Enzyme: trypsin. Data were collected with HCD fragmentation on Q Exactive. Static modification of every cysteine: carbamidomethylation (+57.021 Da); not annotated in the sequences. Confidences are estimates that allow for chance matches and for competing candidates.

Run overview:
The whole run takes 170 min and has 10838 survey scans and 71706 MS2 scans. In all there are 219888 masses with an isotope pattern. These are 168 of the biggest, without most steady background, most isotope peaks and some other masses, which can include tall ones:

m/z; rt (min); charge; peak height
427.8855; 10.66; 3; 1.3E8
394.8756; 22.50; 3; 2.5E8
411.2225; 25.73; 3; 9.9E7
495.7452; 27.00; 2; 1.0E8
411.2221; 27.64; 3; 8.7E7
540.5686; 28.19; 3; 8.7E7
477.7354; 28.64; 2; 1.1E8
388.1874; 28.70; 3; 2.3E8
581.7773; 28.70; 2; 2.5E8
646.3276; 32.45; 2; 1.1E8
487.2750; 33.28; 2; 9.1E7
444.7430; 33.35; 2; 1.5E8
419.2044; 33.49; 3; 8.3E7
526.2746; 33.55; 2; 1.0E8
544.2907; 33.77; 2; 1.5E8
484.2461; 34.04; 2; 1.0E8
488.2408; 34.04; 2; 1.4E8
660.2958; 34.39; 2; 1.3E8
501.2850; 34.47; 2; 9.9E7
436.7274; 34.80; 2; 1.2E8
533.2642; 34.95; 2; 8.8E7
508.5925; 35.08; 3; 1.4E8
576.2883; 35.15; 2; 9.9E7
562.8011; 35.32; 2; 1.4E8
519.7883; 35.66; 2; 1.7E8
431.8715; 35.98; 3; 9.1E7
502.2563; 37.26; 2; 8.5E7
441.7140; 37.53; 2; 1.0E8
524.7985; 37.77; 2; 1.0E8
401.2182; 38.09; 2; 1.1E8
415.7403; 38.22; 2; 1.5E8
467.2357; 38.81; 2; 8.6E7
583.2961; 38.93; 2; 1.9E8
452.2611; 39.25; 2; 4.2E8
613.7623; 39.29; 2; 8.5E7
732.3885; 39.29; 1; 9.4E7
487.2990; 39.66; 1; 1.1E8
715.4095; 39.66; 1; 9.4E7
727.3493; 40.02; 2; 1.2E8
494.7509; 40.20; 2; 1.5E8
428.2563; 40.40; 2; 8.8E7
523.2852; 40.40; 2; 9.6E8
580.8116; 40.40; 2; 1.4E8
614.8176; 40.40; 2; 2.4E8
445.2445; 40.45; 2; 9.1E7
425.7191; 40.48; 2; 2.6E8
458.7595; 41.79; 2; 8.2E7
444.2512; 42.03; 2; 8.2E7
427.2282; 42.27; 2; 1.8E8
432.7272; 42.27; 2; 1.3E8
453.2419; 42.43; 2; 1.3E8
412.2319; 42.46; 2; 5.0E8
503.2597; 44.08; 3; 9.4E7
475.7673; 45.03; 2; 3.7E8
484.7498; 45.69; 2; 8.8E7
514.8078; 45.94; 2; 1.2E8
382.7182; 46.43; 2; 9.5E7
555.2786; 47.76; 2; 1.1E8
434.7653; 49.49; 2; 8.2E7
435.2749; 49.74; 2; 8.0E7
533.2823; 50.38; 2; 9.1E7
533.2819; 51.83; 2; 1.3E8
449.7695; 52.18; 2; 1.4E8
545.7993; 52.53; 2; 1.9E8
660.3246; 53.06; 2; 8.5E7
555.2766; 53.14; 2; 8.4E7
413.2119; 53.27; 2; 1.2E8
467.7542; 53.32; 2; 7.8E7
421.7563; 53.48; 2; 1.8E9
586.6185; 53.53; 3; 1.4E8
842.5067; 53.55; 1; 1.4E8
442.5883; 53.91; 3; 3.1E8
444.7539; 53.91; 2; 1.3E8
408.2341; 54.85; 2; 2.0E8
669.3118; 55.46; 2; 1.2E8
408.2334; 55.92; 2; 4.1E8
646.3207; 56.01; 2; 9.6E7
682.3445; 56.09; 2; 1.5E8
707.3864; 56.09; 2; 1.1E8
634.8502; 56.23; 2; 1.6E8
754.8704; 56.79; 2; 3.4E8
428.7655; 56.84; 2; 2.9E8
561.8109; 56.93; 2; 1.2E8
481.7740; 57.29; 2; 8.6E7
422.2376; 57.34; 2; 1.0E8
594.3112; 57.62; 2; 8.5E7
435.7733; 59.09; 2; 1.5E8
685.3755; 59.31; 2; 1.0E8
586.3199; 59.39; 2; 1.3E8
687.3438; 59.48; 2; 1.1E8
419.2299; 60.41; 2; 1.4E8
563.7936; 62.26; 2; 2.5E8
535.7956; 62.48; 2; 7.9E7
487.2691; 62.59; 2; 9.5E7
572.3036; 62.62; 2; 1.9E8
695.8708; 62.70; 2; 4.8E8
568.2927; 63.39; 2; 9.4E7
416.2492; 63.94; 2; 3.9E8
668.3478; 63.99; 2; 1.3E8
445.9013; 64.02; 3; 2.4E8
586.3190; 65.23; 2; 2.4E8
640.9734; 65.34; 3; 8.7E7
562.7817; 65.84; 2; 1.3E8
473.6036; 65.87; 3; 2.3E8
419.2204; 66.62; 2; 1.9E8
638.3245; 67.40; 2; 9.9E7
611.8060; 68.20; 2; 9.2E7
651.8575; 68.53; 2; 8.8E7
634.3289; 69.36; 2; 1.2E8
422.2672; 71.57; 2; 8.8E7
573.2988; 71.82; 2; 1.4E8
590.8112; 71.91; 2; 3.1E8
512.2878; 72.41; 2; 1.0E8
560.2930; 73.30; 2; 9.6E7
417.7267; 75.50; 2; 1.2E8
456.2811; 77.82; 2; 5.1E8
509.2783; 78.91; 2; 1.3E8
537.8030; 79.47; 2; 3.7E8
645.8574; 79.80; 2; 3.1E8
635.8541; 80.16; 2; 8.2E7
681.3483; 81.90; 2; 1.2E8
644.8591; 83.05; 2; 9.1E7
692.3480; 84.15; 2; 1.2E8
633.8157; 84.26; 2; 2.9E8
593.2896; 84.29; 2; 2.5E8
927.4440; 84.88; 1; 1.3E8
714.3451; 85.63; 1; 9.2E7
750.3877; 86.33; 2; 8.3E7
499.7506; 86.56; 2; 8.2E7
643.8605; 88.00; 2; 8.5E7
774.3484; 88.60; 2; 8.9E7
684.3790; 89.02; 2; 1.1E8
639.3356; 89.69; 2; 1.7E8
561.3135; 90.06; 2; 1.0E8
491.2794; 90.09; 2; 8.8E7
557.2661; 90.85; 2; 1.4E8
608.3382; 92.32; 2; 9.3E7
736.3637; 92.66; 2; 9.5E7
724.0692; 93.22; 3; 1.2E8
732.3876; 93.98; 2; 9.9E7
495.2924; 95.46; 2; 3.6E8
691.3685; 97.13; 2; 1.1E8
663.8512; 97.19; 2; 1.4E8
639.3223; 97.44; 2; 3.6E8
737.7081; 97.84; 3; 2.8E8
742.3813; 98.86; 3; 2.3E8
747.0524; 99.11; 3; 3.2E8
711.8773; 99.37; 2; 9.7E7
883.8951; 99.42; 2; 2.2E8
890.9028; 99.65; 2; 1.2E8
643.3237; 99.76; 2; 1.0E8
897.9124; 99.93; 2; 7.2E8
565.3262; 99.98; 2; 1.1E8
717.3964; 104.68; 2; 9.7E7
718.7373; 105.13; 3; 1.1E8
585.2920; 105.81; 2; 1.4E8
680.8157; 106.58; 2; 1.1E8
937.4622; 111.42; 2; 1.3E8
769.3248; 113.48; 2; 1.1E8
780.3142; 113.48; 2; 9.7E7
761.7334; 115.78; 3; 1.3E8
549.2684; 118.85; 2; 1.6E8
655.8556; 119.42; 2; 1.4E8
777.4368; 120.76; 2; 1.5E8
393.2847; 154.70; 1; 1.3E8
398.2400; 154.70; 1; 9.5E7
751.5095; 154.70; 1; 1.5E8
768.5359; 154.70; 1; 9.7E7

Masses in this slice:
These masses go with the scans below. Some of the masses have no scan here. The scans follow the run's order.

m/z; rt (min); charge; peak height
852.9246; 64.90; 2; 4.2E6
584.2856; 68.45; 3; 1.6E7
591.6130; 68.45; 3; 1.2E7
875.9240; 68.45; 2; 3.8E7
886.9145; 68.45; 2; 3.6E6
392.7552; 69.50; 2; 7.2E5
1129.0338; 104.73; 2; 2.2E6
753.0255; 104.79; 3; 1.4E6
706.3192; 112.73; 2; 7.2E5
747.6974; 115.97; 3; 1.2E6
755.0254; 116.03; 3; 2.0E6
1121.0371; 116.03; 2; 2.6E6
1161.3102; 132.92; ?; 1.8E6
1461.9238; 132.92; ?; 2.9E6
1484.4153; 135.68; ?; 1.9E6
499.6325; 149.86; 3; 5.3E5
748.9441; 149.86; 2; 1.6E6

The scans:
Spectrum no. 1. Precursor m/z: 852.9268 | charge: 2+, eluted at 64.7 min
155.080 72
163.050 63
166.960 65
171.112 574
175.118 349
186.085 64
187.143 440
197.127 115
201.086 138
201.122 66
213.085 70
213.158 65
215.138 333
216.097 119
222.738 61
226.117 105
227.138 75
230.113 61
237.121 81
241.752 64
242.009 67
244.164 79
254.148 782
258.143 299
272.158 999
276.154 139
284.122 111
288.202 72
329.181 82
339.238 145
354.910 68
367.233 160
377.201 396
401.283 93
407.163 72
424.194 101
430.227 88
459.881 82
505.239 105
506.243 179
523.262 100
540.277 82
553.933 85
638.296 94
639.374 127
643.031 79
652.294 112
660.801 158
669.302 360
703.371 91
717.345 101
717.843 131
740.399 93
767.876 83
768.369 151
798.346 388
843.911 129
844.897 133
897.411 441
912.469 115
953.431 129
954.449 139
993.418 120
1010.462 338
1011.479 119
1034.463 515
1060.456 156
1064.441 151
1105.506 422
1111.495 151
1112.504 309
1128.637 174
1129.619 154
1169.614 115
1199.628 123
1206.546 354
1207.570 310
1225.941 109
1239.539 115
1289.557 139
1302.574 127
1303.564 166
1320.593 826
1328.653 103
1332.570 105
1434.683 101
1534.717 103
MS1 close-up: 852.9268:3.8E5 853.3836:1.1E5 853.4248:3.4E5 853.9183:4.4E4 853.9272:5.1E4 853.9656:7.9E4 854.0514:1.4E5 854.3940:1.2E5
Leading candidate: not identified

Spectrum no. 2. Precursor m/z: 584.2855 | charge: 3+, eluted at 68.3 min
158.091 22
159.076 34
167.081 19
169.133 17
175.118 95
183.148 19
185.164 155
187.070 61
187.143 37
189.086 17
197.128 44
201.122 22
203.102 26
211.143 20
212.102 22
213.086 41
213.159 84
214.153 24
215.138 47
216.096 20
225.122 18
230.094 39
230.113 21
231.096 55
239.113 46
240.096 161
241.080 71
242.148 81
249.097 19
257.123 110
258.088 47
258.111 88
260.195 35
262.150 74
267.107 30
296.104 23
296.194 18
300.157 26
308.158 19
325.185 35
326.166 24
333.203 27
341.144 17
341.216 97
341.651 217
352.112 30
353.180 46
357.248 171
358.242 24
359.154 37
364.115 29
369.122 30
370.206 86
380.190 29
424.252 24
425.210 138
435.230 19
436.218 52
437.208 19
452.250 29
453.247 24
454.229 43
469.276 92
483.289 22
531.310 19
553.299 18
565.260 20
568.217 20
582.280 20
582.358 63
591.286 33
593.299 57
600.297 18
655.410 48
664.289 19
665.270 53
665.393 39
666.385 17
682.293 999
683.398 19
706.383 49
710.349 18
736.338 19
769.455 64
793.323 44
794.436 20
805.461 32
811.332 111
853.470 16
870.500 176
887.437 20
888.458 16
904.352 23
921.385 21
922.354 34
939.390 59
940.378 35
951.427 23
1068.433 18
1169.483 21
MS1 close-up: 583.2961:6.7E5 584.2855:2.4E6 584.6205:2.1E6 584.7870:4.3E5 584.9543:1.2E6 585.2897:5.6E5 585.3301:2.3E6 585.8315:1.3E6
Leading candidate: VLQQLTEQEPCYSR, 0.99
Labelled peaks:
ion	m/z
y1-NH3	158.09
y1	175.12
a2	185.16
LT-CO internal	187.14
LT-H2O internal	197.13
TE-CO internal	203.10
TE-H2O internal	213.09
b2	213.16
LQ-CO internal	214.15
LT internal	215.14
PC-CO internal	230.09
TE internal	231.10
LQ internal	242.15
QQ internal	257.12
PC internal	258.09
y2	262.15
TEQ-H2O internal	341.14
b3	341.22
y5²⁺	341.65
TEQ internal	359.15
LQQ internal	370.21
y3	425.21
b4-NH3	452.25
b4	469.28
LQQL internal	483.29
y4-NH3	568.22
b5	582.36
a6	655.41
y5-H2O	664.29
y5-NH3	665.27
b6-H2O	665.39
y5	682.29
b6	683.40
y6-H2O	793.32
b7-H2O	794.44
y6	811.33
y7-H2O	921.39
y7	939.39
y8	1068.43
y9	1169.48

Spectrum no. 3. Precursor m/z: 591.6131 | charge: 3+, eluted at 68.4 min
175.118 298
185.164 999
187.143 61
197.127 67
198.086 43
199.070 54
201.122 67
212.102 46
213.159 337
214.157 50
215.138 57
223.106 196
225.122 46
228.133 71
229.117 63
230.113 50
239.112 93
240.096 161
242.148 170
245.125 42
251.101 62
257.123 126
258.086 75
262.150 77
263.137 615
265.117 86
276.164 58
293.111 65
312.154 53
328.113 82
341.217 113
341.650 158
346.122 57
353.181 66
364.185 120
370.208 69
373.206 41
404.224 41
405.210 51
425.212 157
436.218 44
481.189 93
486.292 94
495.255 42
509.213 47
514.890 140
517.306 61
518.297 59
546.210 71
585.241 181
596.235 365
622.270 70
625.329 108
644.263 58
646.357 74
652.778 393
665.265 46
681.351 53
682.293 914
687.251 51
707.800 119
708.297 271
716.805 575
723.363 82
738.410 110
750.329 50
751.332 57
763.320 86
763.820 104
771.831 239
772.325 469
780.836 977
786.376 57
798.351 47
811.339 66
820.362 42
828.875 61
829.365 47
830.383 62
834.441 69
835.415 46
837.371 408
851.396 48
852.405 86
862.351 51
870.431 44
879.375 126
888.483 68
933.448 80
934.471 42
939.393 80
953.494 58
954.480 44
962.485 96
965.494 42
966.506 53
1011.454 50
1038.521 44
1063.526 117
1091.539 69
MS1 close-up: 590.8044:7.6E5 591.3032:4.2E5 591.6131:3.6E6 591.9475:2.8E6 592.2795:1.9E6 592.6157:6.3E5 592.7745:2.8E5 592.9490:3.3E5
Compared with scan 2, the neutral mass is about 21.98 Da heavier. Shared peaks include that scan's b3, y1, y2, y3, y5, y5²⁺, y6 and y7.
Leading candidate: VLQQLTEQEPCYSR with a sodium ion in place of a proton (+21.982 Da) (unlocalised), 0.90
Labelled peaks:
ion	m/z
y1	175.12
a2	185.16
LT-CO internal	187.14
LT-H2O internal	197.13
b2	213.16
LT internal	215.14
YS-CO internal	223.11
LQ internal	242.15
y2-NH3	245.13
YS internal	251.10
QQ internal	257.12
y2	262.15
b3	341.22
y5²⁺	341.65
LQQ internal	370.21
y3	425.21
y4	585.24
y9²⁺	596.24
y10-NH3²⁺	644.26
y10²⁺	652.78
y5-NH3	665.27
y5	682.29
y11-H2O²⁺	707.80
y11-NH3²⁺	708.30
y11²⁺	716.81
y12-H2O²⁺	771.83
y12-NH3²⁺	772.33
y12²⁺	780.84
y6	811.34
y13²⁺	837.37
y7	939.39
b8	962.49

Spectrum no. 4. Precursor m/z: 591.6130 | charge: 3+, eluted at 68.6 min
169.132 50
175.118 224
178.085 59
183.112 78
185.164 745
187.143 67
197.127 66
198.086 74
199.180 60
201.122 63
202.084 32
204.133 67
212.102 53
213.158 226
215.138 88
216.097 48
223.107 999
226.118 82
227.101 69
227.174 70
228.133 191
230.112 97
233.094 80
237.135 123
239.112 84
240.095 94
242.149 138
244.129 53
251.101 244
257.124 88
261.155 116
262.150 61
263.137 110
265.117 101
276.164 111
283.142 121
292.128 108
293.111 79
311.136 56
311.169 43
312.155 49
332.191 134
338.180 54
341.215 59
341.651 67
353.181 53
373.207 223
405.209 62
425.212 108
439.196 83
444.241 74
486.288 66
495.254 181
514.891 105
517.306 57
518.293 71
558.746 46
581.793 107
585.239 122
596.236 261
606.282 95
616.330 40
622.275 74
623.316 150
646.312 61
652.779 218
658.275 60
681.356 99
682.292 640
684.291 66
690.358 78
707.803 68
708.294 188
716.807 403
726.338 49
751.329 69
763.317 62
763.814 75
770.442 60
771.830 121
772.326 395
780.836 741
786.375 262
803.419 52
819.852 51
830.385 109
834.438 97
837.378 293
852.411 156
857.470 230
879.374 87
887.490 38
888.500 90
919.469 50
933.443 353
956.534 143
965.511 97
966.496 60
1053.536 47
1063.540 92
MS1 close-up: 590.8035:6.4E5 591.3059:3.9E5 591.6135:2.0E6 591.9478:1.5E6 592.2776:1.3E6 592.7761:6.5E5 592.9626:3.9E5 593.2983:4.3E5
The same precursor as scan 3 and at about the same time. Shared peaks include scan 3's y4, y5, y5²⁺, y9²⁺, y10²⁺, y11²⁺, y12²⁺ and y13²⁺.
Leading candidate: VLQQLTEQEPCYSR with a sodium ion in place of a proton (+21.982 Da) (unlocalised), 0.90
Labelled peaks:
ion	m/z
y1	175.12
a2	185.16
b2	213.16
y2	262.15
b3	341.22
y5²⁺	341.65
y3	425.21
y4	585.24
y9²⁺	596.24
y10²⁺	652.78
y5	682.29
y11-H2O²⁺	707.80
y11-NH3²⁺	708.29
y11²⁺	716.81
y12-H2O²⁺	771.83
y12-NH3²⁺	772.33
y12²⁺	780.84
y13²⁺	837.38

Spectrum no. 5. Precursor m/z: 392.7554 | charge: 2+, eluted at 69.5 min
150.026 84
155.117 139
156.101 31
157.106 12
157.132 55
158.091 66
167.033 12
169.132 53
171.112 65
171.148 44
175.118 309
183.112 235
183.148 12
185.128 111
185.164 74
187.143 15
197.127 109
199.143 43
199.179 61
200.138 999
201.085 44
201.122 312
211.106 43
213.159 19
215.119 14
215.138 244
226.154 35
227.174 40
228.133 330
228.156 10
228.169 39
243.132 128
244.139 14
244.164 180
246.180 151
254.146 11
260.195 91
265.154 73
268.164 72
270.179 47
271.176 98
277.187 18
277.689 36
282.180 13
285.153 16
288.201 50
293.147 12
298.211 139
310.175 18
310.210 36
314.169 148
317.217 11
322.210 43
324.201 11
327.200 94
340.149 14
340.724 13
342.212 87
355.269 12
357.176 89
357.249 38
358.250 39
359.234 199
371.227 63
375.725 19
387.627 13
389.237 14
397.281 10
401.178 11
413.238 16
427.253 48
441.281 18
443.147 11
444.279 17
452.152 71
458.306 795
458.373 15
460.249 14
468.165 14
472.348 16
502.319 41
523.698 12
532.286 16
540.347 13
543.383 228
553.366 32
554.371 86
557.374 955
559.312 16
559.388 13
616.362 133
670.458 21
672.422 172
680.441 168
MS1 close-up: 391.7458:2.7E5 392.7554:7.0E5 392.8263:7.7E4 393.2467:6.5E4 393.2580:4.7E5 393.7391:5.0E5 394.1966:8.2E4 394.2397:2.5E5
Leading candidate: NLVVALR, 0.90
Labelled peaks:
ion	m/z
y1-H2O	157.11
AL-CO internal	157.13
y1-NH3	158.09
VA internal	171.11
VV-CO internal	171.15
y1	175.12
AL internal	185.13
LV-CO internal	185.16
VV internal	199.14
a2	200.14
b2-NH3	211.11
LV internal	213.16
b2	228.13
VVA internal	270.18
y2-NH3	271.18
y2	288.20
b3-NH3	310.18
b3	327.20
y3-NH3	342.21
y4-NH3	441.28
y4	458.31
y5-NH3	540.35
y5	557.37
y6	670.46

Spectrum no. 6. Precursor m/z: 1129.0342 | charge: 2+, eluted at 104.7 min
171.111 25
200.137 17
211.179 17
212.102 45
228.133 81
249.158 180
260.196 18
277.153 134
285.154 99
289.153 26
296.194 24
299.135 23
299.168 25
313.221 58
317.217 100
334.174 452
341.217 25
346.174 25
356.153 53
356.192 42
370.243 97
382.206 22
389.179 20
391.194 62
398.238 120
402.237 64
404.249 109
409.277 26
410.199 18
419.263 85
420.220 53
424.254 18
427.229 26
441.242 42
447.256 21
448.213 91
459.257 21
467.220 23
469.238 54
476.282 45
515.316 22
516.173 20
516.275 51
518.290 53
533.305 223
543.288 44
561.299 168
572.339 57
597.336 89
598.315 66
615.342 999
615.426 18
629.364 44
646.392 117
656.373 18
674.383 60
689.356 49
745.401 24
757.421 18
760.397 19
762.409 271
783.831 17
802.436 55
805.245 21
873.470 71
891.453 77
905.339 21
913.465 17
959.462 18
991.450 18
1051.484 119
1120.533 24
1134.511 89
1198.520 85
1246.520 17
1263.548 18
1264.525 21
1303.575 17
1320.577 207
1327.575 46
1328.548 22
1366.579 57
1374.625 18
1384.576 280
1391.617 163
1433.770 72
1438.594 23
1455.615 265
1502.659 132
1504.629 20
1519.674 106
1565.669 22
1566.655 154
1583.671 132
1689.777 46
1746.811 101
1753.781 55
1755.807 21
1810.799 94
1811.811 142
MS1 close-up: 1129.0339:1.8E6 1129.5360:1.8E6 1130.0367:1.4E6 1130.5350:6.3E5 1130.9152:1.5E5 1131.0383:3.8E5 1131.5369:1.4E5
Leading candidate: IYGLGGIQAGEM[Oxidation]CEFPNSGIK, 0.99
Labelled peaks:
ion	m/z
GL internal	171.11
PN internal	212.10
GLG internal	228.13
a2	249.16
y2	260.20
b2	277.15
GLGG internal	285.15
PNS internal	299.14
GIQ internal	299.17
y3	317.22
b3	334.17
LGGI internal	341.22
PNSG internal	356.15
GGIQ internal	356.19
YGLG internal	391.19
y4	404.25
a4	419.26
b4	447.26
PNSGI internal	469.24
y5	518.29
a6	533.31
b6-H2O	543.29
b6	561.30
y6-H2O	597.34
y6-NH3	598.32
y6	615.34
a7	646.39
b7-H2O	656.37
b7	674.38
y7	762.41
y14-NH3²⁺	783.83
b8	802.44
b9	873.47
y8	891.45
b10-NH3	913.47
y9	1051.48
y10-CH4SO	1134.51
y10	1198.52
y12-CH4SO	1320.58
y12-H2O	1366.58
y12	1384.58
y13-CH4SO	1391.62
y13-NH3	1438.59
y13	1455.62
y14-CH4SO	1519.67
y14-H2O	1565.67
y14-NH3	1566.66
y14	1583.67
y16-CH4SO	1689.78
y17-CH4SO	1746.81
y16	1753.78
y17	1810.80
y17 M+1	1811.81

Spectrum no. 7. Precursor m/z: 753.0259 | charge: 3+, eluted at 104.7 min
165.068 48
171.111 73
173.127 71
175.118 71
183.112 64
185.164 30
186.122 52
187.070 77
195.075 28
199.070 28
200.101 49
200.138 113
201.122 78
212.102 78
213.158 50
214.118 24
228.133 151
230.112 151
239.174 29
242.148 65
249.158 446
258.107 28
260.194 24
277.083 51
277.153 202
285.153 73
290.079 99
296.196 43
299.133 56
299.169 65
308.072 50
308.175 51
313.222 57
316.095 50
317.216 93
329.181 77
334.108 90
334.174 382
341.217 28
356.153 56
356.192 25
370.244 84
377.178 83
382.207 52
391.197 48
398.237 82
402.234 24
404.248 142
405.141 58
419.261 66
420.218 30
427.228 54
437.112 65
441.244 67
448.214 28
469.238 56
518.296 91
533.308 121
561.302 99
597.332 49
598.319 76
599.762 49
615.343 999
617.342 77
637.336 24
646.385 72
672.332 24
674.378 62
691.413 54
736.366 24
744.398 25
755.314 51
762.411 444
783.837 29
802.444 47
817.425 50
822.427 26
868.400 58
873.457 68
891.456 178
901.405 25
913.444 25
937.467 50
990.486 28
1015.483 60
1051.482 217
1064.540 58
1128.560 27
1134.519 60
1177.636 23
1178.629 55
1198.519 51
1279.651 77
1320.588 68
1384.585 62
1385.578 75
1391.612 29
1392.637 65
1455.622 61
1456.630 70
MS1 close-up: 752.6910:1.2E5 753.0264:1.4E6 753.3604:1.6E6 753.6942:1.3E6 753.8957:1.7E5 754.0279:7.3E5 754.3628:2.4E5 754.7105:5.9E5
The same neutral mass as scan 6, at another charge and at about the same time. The peaks in common include that scan's y5, y6, y7, y8, y9, y10, y12 and y13.
Leading candidate: IYGLGGIQAGEM[Oxidation]CEFPNSGIK, 0.99
Labelled peaks:
ion	m/z
GL internal	171.11
GE internal	187.07
QA internal	200.10
PN internal	212.10
GLG internal	228.13
IQ internal	242.15
a2	249.16
AGE internal	258.11
y2	260.19
EM[Oxidation] internal	277.08
b2	277.15
GLGG internal	285.15
CE internal	290.08
PNS internal	299.13
y6-H2O²⁺	299.17
M[Oxidation]C internal	308.07
y6²⁺	308.18
GEM[Oxidation]-H2O internal	316.10
y3	317.22
GEM[Oxidation] internal	334.11
b3	334.17
LGGI internal	341.22
PNSG internal	356.15
GGIQ internal	356.19
YGLG internal	391.20
y4	404.25
AGEM[Oxidation] internal	405.14
EM[Oxidation]C internal	437.11
PNSGI internal	469.24
y5	518.30
a6	533.31
b6	561.30
y6-H2O	597.33
y6-NH3	598.32
y10²⁺	599.76
y6	615.34
a7	646.39
b7	674.38
y7-H2O	744.40
y7	762.41
y14-NH3²⁺	783.84
b8	802.44
y16-H2O²⁺	868.40
y8	891.46
y9	1051.48
y10-CH4SO	1134.52
y10	1198.52
y12-CH4SO	1320.59
y12	1384.59
y12 M+1	1385.58
y13-CH4SO	1391.61
y13	1455.62
y13 M+1	1456.63

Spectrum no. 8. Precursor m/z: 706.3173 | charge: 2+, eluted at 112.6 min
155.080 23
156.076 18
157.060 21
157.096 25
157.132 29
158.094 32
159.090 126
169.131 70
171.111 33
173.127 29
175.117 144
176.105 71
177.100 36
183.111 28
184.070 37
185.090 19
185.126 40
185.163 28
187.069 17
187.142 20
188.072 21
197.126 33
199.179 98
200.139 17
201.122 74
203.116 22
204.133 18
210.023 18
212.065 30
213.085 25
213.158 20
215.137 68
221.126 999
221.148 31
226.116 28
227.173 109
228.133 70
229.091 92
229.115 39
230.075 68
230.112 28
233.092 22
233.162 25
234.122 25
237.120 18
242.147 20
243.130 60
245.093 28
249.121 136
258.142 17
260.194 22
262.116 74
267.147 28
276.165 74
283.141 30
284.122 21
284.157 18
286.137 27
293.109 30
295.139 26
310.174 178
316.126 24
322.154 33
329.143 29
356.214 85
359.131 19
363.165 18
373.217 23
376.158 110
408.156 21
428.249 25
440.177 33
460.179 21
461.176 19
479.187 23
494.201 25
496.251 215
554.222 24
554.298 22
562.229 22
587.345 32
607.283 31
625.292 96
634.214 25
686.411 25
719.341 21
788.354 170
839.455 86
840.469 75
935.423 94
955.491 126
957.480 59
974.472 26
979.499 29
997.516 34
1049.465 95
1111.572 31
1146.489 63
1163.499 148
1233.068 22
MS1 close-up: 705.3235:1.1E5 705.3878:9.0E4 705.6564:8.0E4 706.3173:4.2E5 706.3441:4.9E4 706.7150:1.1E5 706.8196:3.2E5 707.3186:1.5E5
Leading candidate: TFNNFYEWYK, 0.99
Labelled peaks:
ion	m/z
imm. W	159.09
a2	221.13
NN internal	229.09
FN-CO internal	234.12
b2	249.12
FN internal	262.12
YE internal	293.11
y2	310.17
EW internal	316.13
b3	363.17
FNN internal	376.16
FYE internal	440.18
b4-NH3	460.18
YEW-H2O internal	461.18
YEW internal	479.19
y3	496.25
NFYE internal	554.22
y4-H2O	607.28
y4	625.29
y5	788.35
y6	935.42
y7	1049.47
y8-NH3	1146.49
y8	1163.50

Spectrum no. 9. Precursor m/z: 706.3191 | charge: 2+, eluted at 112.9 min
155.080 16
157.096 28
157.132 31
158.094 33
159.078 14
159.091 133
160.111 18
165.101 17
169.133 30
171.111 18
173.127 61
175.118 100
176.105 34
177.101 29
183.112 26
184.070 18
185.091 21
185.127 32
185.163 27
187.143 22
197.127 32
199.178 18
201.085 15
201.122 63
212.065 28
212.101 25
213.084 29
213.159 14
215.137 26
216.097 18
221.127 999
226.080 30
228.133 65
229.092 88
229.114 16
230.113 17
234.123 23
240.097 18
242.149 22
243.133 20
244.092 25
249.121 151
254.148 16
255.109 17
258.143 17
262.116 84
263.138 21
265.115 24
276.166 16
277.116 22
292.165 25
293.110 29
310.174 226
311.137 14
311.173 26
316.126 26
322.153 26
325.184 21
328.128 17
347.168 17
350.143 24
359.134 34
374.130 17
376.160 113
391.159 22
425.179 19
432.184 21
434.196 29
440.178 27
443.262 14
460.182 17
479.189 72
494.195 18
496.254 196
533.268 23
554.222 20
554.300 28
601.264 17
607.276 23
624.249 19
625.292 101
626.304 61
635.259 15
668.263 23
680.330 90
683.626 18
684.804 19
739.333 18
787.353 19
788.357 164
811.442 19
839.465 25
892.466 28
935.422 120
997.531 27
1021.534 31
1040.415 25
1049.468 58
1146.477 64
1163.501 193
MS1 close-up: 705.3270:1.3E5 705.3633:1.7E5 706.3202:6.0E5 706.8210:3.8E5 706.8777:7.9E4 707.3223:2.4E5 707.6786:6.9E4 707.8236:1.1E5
Same precursor as scan 8 and at about the same time. Shared peaks include scan 8's b2, y2, y3, y4, y5, y6, y7 and y8.
Leading candidate: TFNNFYEWYK, 0.99
Labelled peaks:
ion	m/z
imm. W	159.09
a2	221.13
NN internal	229.09
FN-CO internal	234.12
b2	249.12
FN internal	262.12
YE-CO internal	265.12
y2-H2O	292.17
YE internal	293.11
y2	310.17
FY internal	311.14
EW internal	316.13
FNN internal	376.16
NFY internal	425.18
FYE internal	440.18
b4-NH3	460.18
YEW internal	479.19
y3	496.25
NFYE internal	554.22
y4-H2O	607.28
y4	625.29
y5	788.36
y6	935.42
y7	1049.47
y8-NH3	1146.48
y8	1163.50

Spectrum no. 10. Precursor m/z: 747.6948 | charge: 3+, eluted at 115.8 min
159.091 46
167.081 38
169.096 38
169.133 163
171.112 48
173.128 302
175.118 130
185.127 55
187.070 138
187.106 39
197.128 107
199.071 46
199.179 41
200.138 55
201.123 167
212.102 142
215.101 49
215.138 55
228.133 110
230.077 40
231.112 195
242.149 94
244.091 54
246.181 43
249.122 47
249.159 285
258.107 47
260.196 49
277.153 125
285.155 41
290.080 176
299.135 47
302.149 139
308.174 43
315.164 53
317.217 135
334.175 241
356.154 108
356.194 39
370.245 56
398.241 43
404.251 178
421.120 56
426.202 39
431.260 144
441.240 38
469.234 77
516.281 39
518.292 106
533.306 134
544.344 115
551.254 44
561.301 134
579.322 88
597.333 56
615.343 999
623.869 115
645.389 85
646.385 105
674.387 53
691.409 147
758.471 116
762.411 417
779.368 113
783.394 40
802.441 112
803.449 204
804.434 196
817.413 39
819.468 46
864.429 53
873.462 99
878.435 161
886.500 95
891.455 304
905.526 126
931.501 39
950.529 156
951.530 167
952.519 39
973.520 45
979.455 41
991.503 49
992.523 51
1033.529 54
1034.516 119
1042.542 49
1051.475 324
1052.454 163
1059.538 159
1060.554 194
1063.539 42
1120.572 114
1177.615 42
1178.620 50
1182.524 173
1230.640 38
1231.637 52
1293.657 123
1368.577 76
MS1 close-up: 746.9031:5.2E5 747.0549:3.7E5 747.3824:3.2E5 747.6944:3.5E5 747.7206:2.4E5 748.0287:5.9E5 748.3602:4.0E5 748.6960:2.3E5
Relative to scan 6, this peptide measures about 15.99 Da lighter. Recurring here: scan 6's y2, y3, y4, y5, y6, y7, y8 and y9. Moved by the same mass: that scan's y10 to 1182.52, y12 to 1368.58.
Leading candidate: IYGLGGIQAGEMCEFPNSGIK, 0.99
Labelled peaks:
ion	m/z
GLG internal	228.13
a2	249.16
AGE internal	258.11
y2	260.20
b2	277.15
GLGG internal	285.16
PNS internal	299.14
y6²⁺	308.17
y3	317.22
b3	334.18
PNSG internal	356.15
GGIQ internal	356.19
y4	404.25
EMC internal	421.12
y5	518.29
a6	533.31
b6	561.30
y6-H2O	597.33
y6	615.34
a7	646.39
b7	674.39
y7	762.41
b8	802.44
y8	891.46
y9	1051.48
b11	1059.54
y10	1182.52
y12	1368.58

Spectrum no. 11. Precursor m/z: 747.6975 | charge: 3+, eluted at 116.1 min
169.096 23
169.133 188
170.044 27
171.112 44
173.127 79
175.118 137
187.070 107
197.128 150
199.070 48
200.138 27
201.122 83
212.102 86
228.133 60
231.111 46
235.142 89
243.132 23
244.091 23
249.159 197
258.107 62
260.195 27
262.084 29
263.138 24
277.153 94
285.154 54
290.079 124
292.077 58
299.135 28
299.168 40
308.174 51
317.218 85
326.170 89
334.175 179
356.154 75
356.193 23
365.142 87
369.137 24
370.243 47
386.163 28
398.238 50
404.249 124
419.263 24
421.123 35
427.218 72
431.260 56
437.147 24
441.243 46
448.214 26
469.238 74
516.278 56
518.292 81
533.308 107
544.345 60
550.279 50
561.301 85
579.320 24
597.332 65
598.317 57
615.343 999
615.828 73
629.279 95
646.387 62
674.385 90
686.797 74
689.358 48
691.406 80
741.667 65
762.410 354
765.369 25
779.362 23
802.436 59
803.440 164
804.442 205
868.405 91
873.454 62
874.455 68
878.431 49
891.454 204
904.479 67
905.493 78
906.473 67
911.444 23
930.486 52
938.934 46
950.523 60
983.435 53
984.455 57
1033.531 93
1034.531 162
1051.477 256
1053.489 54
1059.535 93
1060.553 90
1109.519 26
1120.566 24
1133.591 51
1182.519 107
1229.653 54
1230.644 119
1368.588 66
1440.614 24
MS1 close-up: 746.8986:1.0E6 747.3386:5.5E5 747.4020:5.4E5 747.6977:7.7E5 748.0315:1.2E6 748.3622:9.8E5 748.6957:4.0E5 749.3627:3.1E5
The same precursor as scan 10 and at about the same time. Recurring here: that scan's y5, y6, y6²⁺, y7, y8, y9, y10 and y12.
Leading candidate: IYGLGGIQAGEMCEFPNSGIK, 0.99
Labelled peaks:
ion	m/z
GL internal	171.11
GE internal	187.07
PN internal	212.10
GLG internal	228.13
a2	249.16
AGE internal	258.11
y2	260.20
CE-CO internal	262.08
b2	277.15
GLGG internal	285.15
CE internal	290.08
MC internal	292.08
PNS internal	299.14
y6-H2O²⁺	299.17
y6²⁺	308.17
y3	317.22
b3	334.18
PNSG internal	356.15
GGIQ internal	356.19
QAGE internal	386.16
y4	404.25
CEF internal	437.15
PNSGI internal	469.24
y5	518.29
a6	533.31
b6	561.30
y6-H2O	597.33
y6-NH3	598.32
y6	615.34
a7	646.39
b7	674.39
y7	762.41
b8	802.44
y8-H2O	873.45
y8-H2O M+1	874.46
y8	891.45
b10	930.49
y9	1051.48
b11	1059.54
y10	1182.52
y12	1368.59

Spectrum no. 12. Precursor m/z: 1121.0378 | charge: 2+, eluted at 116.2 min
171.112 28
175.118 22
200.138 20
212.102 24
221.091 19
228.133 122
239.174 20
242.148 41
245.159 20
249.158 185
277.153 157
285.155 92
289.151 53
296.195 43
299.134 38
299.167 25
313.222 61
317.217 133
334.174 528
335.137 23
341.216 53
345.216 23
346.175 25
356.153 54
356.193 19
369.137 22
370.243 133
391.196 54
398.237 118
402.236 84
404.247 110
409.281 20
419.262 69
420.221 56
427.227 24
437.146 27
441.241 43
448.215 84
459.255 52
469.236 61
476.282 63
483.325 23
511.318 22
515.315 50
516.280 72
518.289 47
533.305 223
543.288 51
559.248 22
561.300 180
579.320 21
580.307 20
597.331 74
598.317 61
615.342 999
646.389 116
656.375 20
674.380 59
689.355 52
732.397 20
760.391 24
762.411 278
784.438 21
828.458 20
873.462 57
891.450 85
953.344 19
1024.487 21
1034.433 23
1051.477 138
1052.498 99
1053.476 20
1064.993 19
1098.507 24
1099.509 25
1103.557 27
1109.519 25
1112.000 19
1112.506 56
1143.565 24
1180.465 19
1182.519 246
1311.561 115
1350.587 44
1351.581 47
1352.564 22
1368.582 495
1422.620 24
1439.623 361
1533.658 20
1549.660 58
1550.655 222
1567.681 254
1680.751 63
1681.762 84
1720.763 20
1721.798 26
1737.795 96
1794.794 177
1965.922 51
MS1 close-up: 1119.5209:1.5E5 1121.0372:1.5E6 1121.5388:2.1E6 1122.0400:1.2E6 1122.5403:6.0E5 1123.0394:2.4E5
Same neutral mass as scan 10, in a different charge state and at about the same time. Shared peaks include scan 10's y4, y5, y6, y7, y8, y9, y10 and y12.
Leading candidate: IYGLGGIQAGEMCEFPNSGIK, 0.99
Labelled peaks:
ion	m/z
GL internal	171.11
PN internal	212.10
YG internal	221.09
GLG internal	228.13
IQ internal	242.15
a2	249.16
b2	277.15
GLGG internal	285.16
PNS internal	299.13
GIQ internal	299.17
y3	317.22
b3	334.17
LGGI internal	341.22
PNSG internal	356.15
GGIQ internal	356.19
YGLG internal	391.20
y4	404.25
CEF internal	437.15
PNSGI internal	469.24
y5	518.29
a6	533.31
b6-H2O	543.29
b6	561.30
y6-H2O	597.33
y6-NH3	598.32
y6	615.34
a7	646.39
b7-H2O	656.38
b7	674.38
y7	762.41
b8-H2O	784.44
b9	873.46
y8	891.45
y9	1051.48
p-NH3²⁺	1112.51
y10	1182.52
y11	1311.56
y12-H2O	1350.59
y12-H2O M+1	1351.58
y12	1368.58
y13	1439.62
y14-H2O	1549.66
y14-NH3	1550.66
y14	1567.68
y15	1680.75
y15 M+1	1681.76
y16-NH3	1720.76
y16	1737.80
y17	1794.79

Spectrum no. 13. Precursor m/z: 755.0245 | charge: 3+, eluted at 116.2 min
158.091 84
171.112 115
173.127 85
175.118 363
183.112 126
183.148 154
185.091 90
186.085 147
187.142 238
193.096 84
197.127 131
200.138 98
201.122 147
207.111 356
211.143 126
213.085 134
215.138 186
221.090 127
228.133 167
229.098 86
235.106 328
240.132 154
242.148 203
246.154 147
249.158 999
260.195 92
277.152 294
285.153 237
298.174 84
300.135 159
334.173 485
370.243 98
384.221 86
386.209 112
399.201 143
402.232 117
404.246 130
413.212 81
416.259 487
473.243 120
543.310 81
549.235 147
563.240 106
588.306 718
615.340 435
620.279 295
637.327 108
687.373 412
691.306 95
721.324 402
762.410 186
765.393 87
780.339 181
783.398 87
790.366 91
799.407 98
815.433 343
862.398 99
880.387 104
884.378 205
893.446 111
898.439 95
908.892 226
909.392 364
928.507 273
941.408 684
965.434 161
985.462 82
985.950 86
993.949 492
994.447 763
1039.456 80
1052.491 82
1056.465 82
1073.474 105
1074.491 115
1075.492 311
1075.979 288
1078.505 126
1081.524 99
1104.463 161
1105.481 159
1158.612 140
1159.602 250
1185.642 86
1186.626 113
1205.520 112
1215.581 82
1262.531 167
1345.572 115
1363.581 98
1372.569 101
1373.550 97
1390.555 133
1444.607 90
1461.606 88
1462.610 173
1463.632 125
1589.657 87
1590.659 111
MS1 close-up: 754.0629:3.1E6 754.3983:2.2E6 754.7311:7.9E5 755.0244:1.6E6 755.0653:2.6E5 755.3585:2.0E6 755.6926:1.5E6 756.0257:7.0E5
Relative to scan 11, the neutral mass is about 21.98 Da heavier. Shared peaks include scan 11's b2, b3, y2, y4, y6 and y7. Moved by the same mass: scan 11's b11 to 1081.52, y12 to 1390.56.
Leading candidate: IYGLGGIQAGEMCEFPNSGIK and a sodium ion in place of a proton (+21.982 Da), position not fixed by the fragments, 0.90
Labelled peaks:
ion	m/z
GLG internal	228.13
a2	249.16
y2	260.20
b2	277.15
GLGG internal	285.15
b3	334.17
y4	404.25
y6	615.34
y7	762.41
y16²⁺	880.39
y17²⁺	908.89
y17²⁺ M+1	909.39
y18²⁺	965.43
y19²⁺	993.95
y19²⁺ M+1	994.45
y20²⁺	1075.49
b11	1081.52
y12-H2O	1372.57
y12-NH3	1373.55
y12	1390.56
y13	1461.61
y14	1589.66
y14 M+1	1590.66
Likely interfering peptide: LTTSPMAVVTGTYGYTANMER (3+), giving y1 175.12, b2 215.14, y5 620.28, y6 721.32, y8 941.41, y9 1104.46, y10 1205.52, y11 1262.53, y12 1363.58

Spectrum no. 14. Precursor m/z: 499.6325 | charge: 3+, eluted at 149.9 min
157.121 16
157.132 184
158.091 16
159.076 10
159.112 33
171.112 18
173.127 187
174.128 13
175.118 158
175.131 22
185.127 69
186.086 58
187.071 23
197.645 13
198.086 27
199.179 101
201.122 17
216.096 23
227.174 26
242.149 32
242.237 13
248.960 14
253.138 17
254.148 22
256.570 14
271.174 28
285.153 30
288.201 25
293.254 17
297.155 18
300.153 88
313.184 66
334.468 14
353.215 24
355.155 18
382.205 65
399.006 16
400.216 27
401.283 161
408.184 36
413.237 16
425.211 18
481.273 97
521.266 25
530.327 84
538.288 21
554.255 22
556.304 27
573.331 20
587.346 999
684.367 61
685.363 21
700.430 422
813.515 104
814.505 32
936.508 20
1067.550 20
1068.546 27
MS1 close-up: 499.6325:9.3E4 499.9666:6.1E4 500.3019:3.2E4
Leading candidate: ALQSVGQIIGELLR, 0.99
Labelled peaks:
ion	m/z
a2	157.13
y1-NH3	158.09
GE-CO internal	159.08
IG internal	171.11
y1	175.12
b2	185.13
GQ internal	186.09
GE internal	187.07
QS-H2O internal	198.09
II-CO internal	199.18
QS internal	216.10
II internal	227.17
LQ internal	242.15
y2-NH3	271.17
VGQ internal	285.15
y2	288.20
IGE internal	300.15
b3	313.18
b4-H2O	382.21
b4	400.22
y3	401.28
IIGE internal	413.24
b5-H2O	481.27
y4	530.33
b6-H2O	538.29
b6	556.30
y5	587.35
b7	684.37
y6	700.43
y7	813.52

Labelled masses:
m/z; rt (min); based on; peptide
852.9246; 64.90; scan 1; not assigned
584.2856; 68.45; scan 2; VLQQLTEQEPCYSR
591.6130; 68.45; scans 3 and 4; VLQQLTEQEPCYSR + a sodium ion in place of a proton (+21.982 Da) (site open)
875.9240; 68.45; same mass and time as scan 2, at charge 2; VLQQLTEQEPCYSR
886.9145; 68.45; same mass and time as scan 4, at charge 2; VLQQLTEQEPCYSR with a sodium ion in place of a proton (+21.982 Da); the site is not settled
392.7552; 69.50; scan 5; NLVVALR
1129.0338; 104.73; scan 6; IYGLGGIQAGEM[Oxidation]CEFPNSGIK
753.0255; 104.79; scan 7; IYGLGGIQAGEM[Oxidation]CEFPNSGIK
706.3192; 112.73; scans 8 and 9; TFNNFYEWYK
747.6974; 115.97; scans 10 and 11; IYGLGGIQAGEMCEFPNSGIK
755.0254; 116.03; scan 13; IYGLGGIQAGEMCEFPNSGIK plus a sodium ion in place of a proton (+21.982 Da), site not determined
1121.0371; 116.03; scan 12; IYGLGGIQAGEMCEFPNSGIK
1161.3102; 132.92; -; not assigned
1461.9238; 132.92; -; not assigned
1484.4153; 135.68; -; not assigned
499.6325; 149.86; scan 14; ALQSVGQIIGELLR
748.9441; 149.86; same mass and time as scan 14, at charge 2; ALQSVGQIIGELLR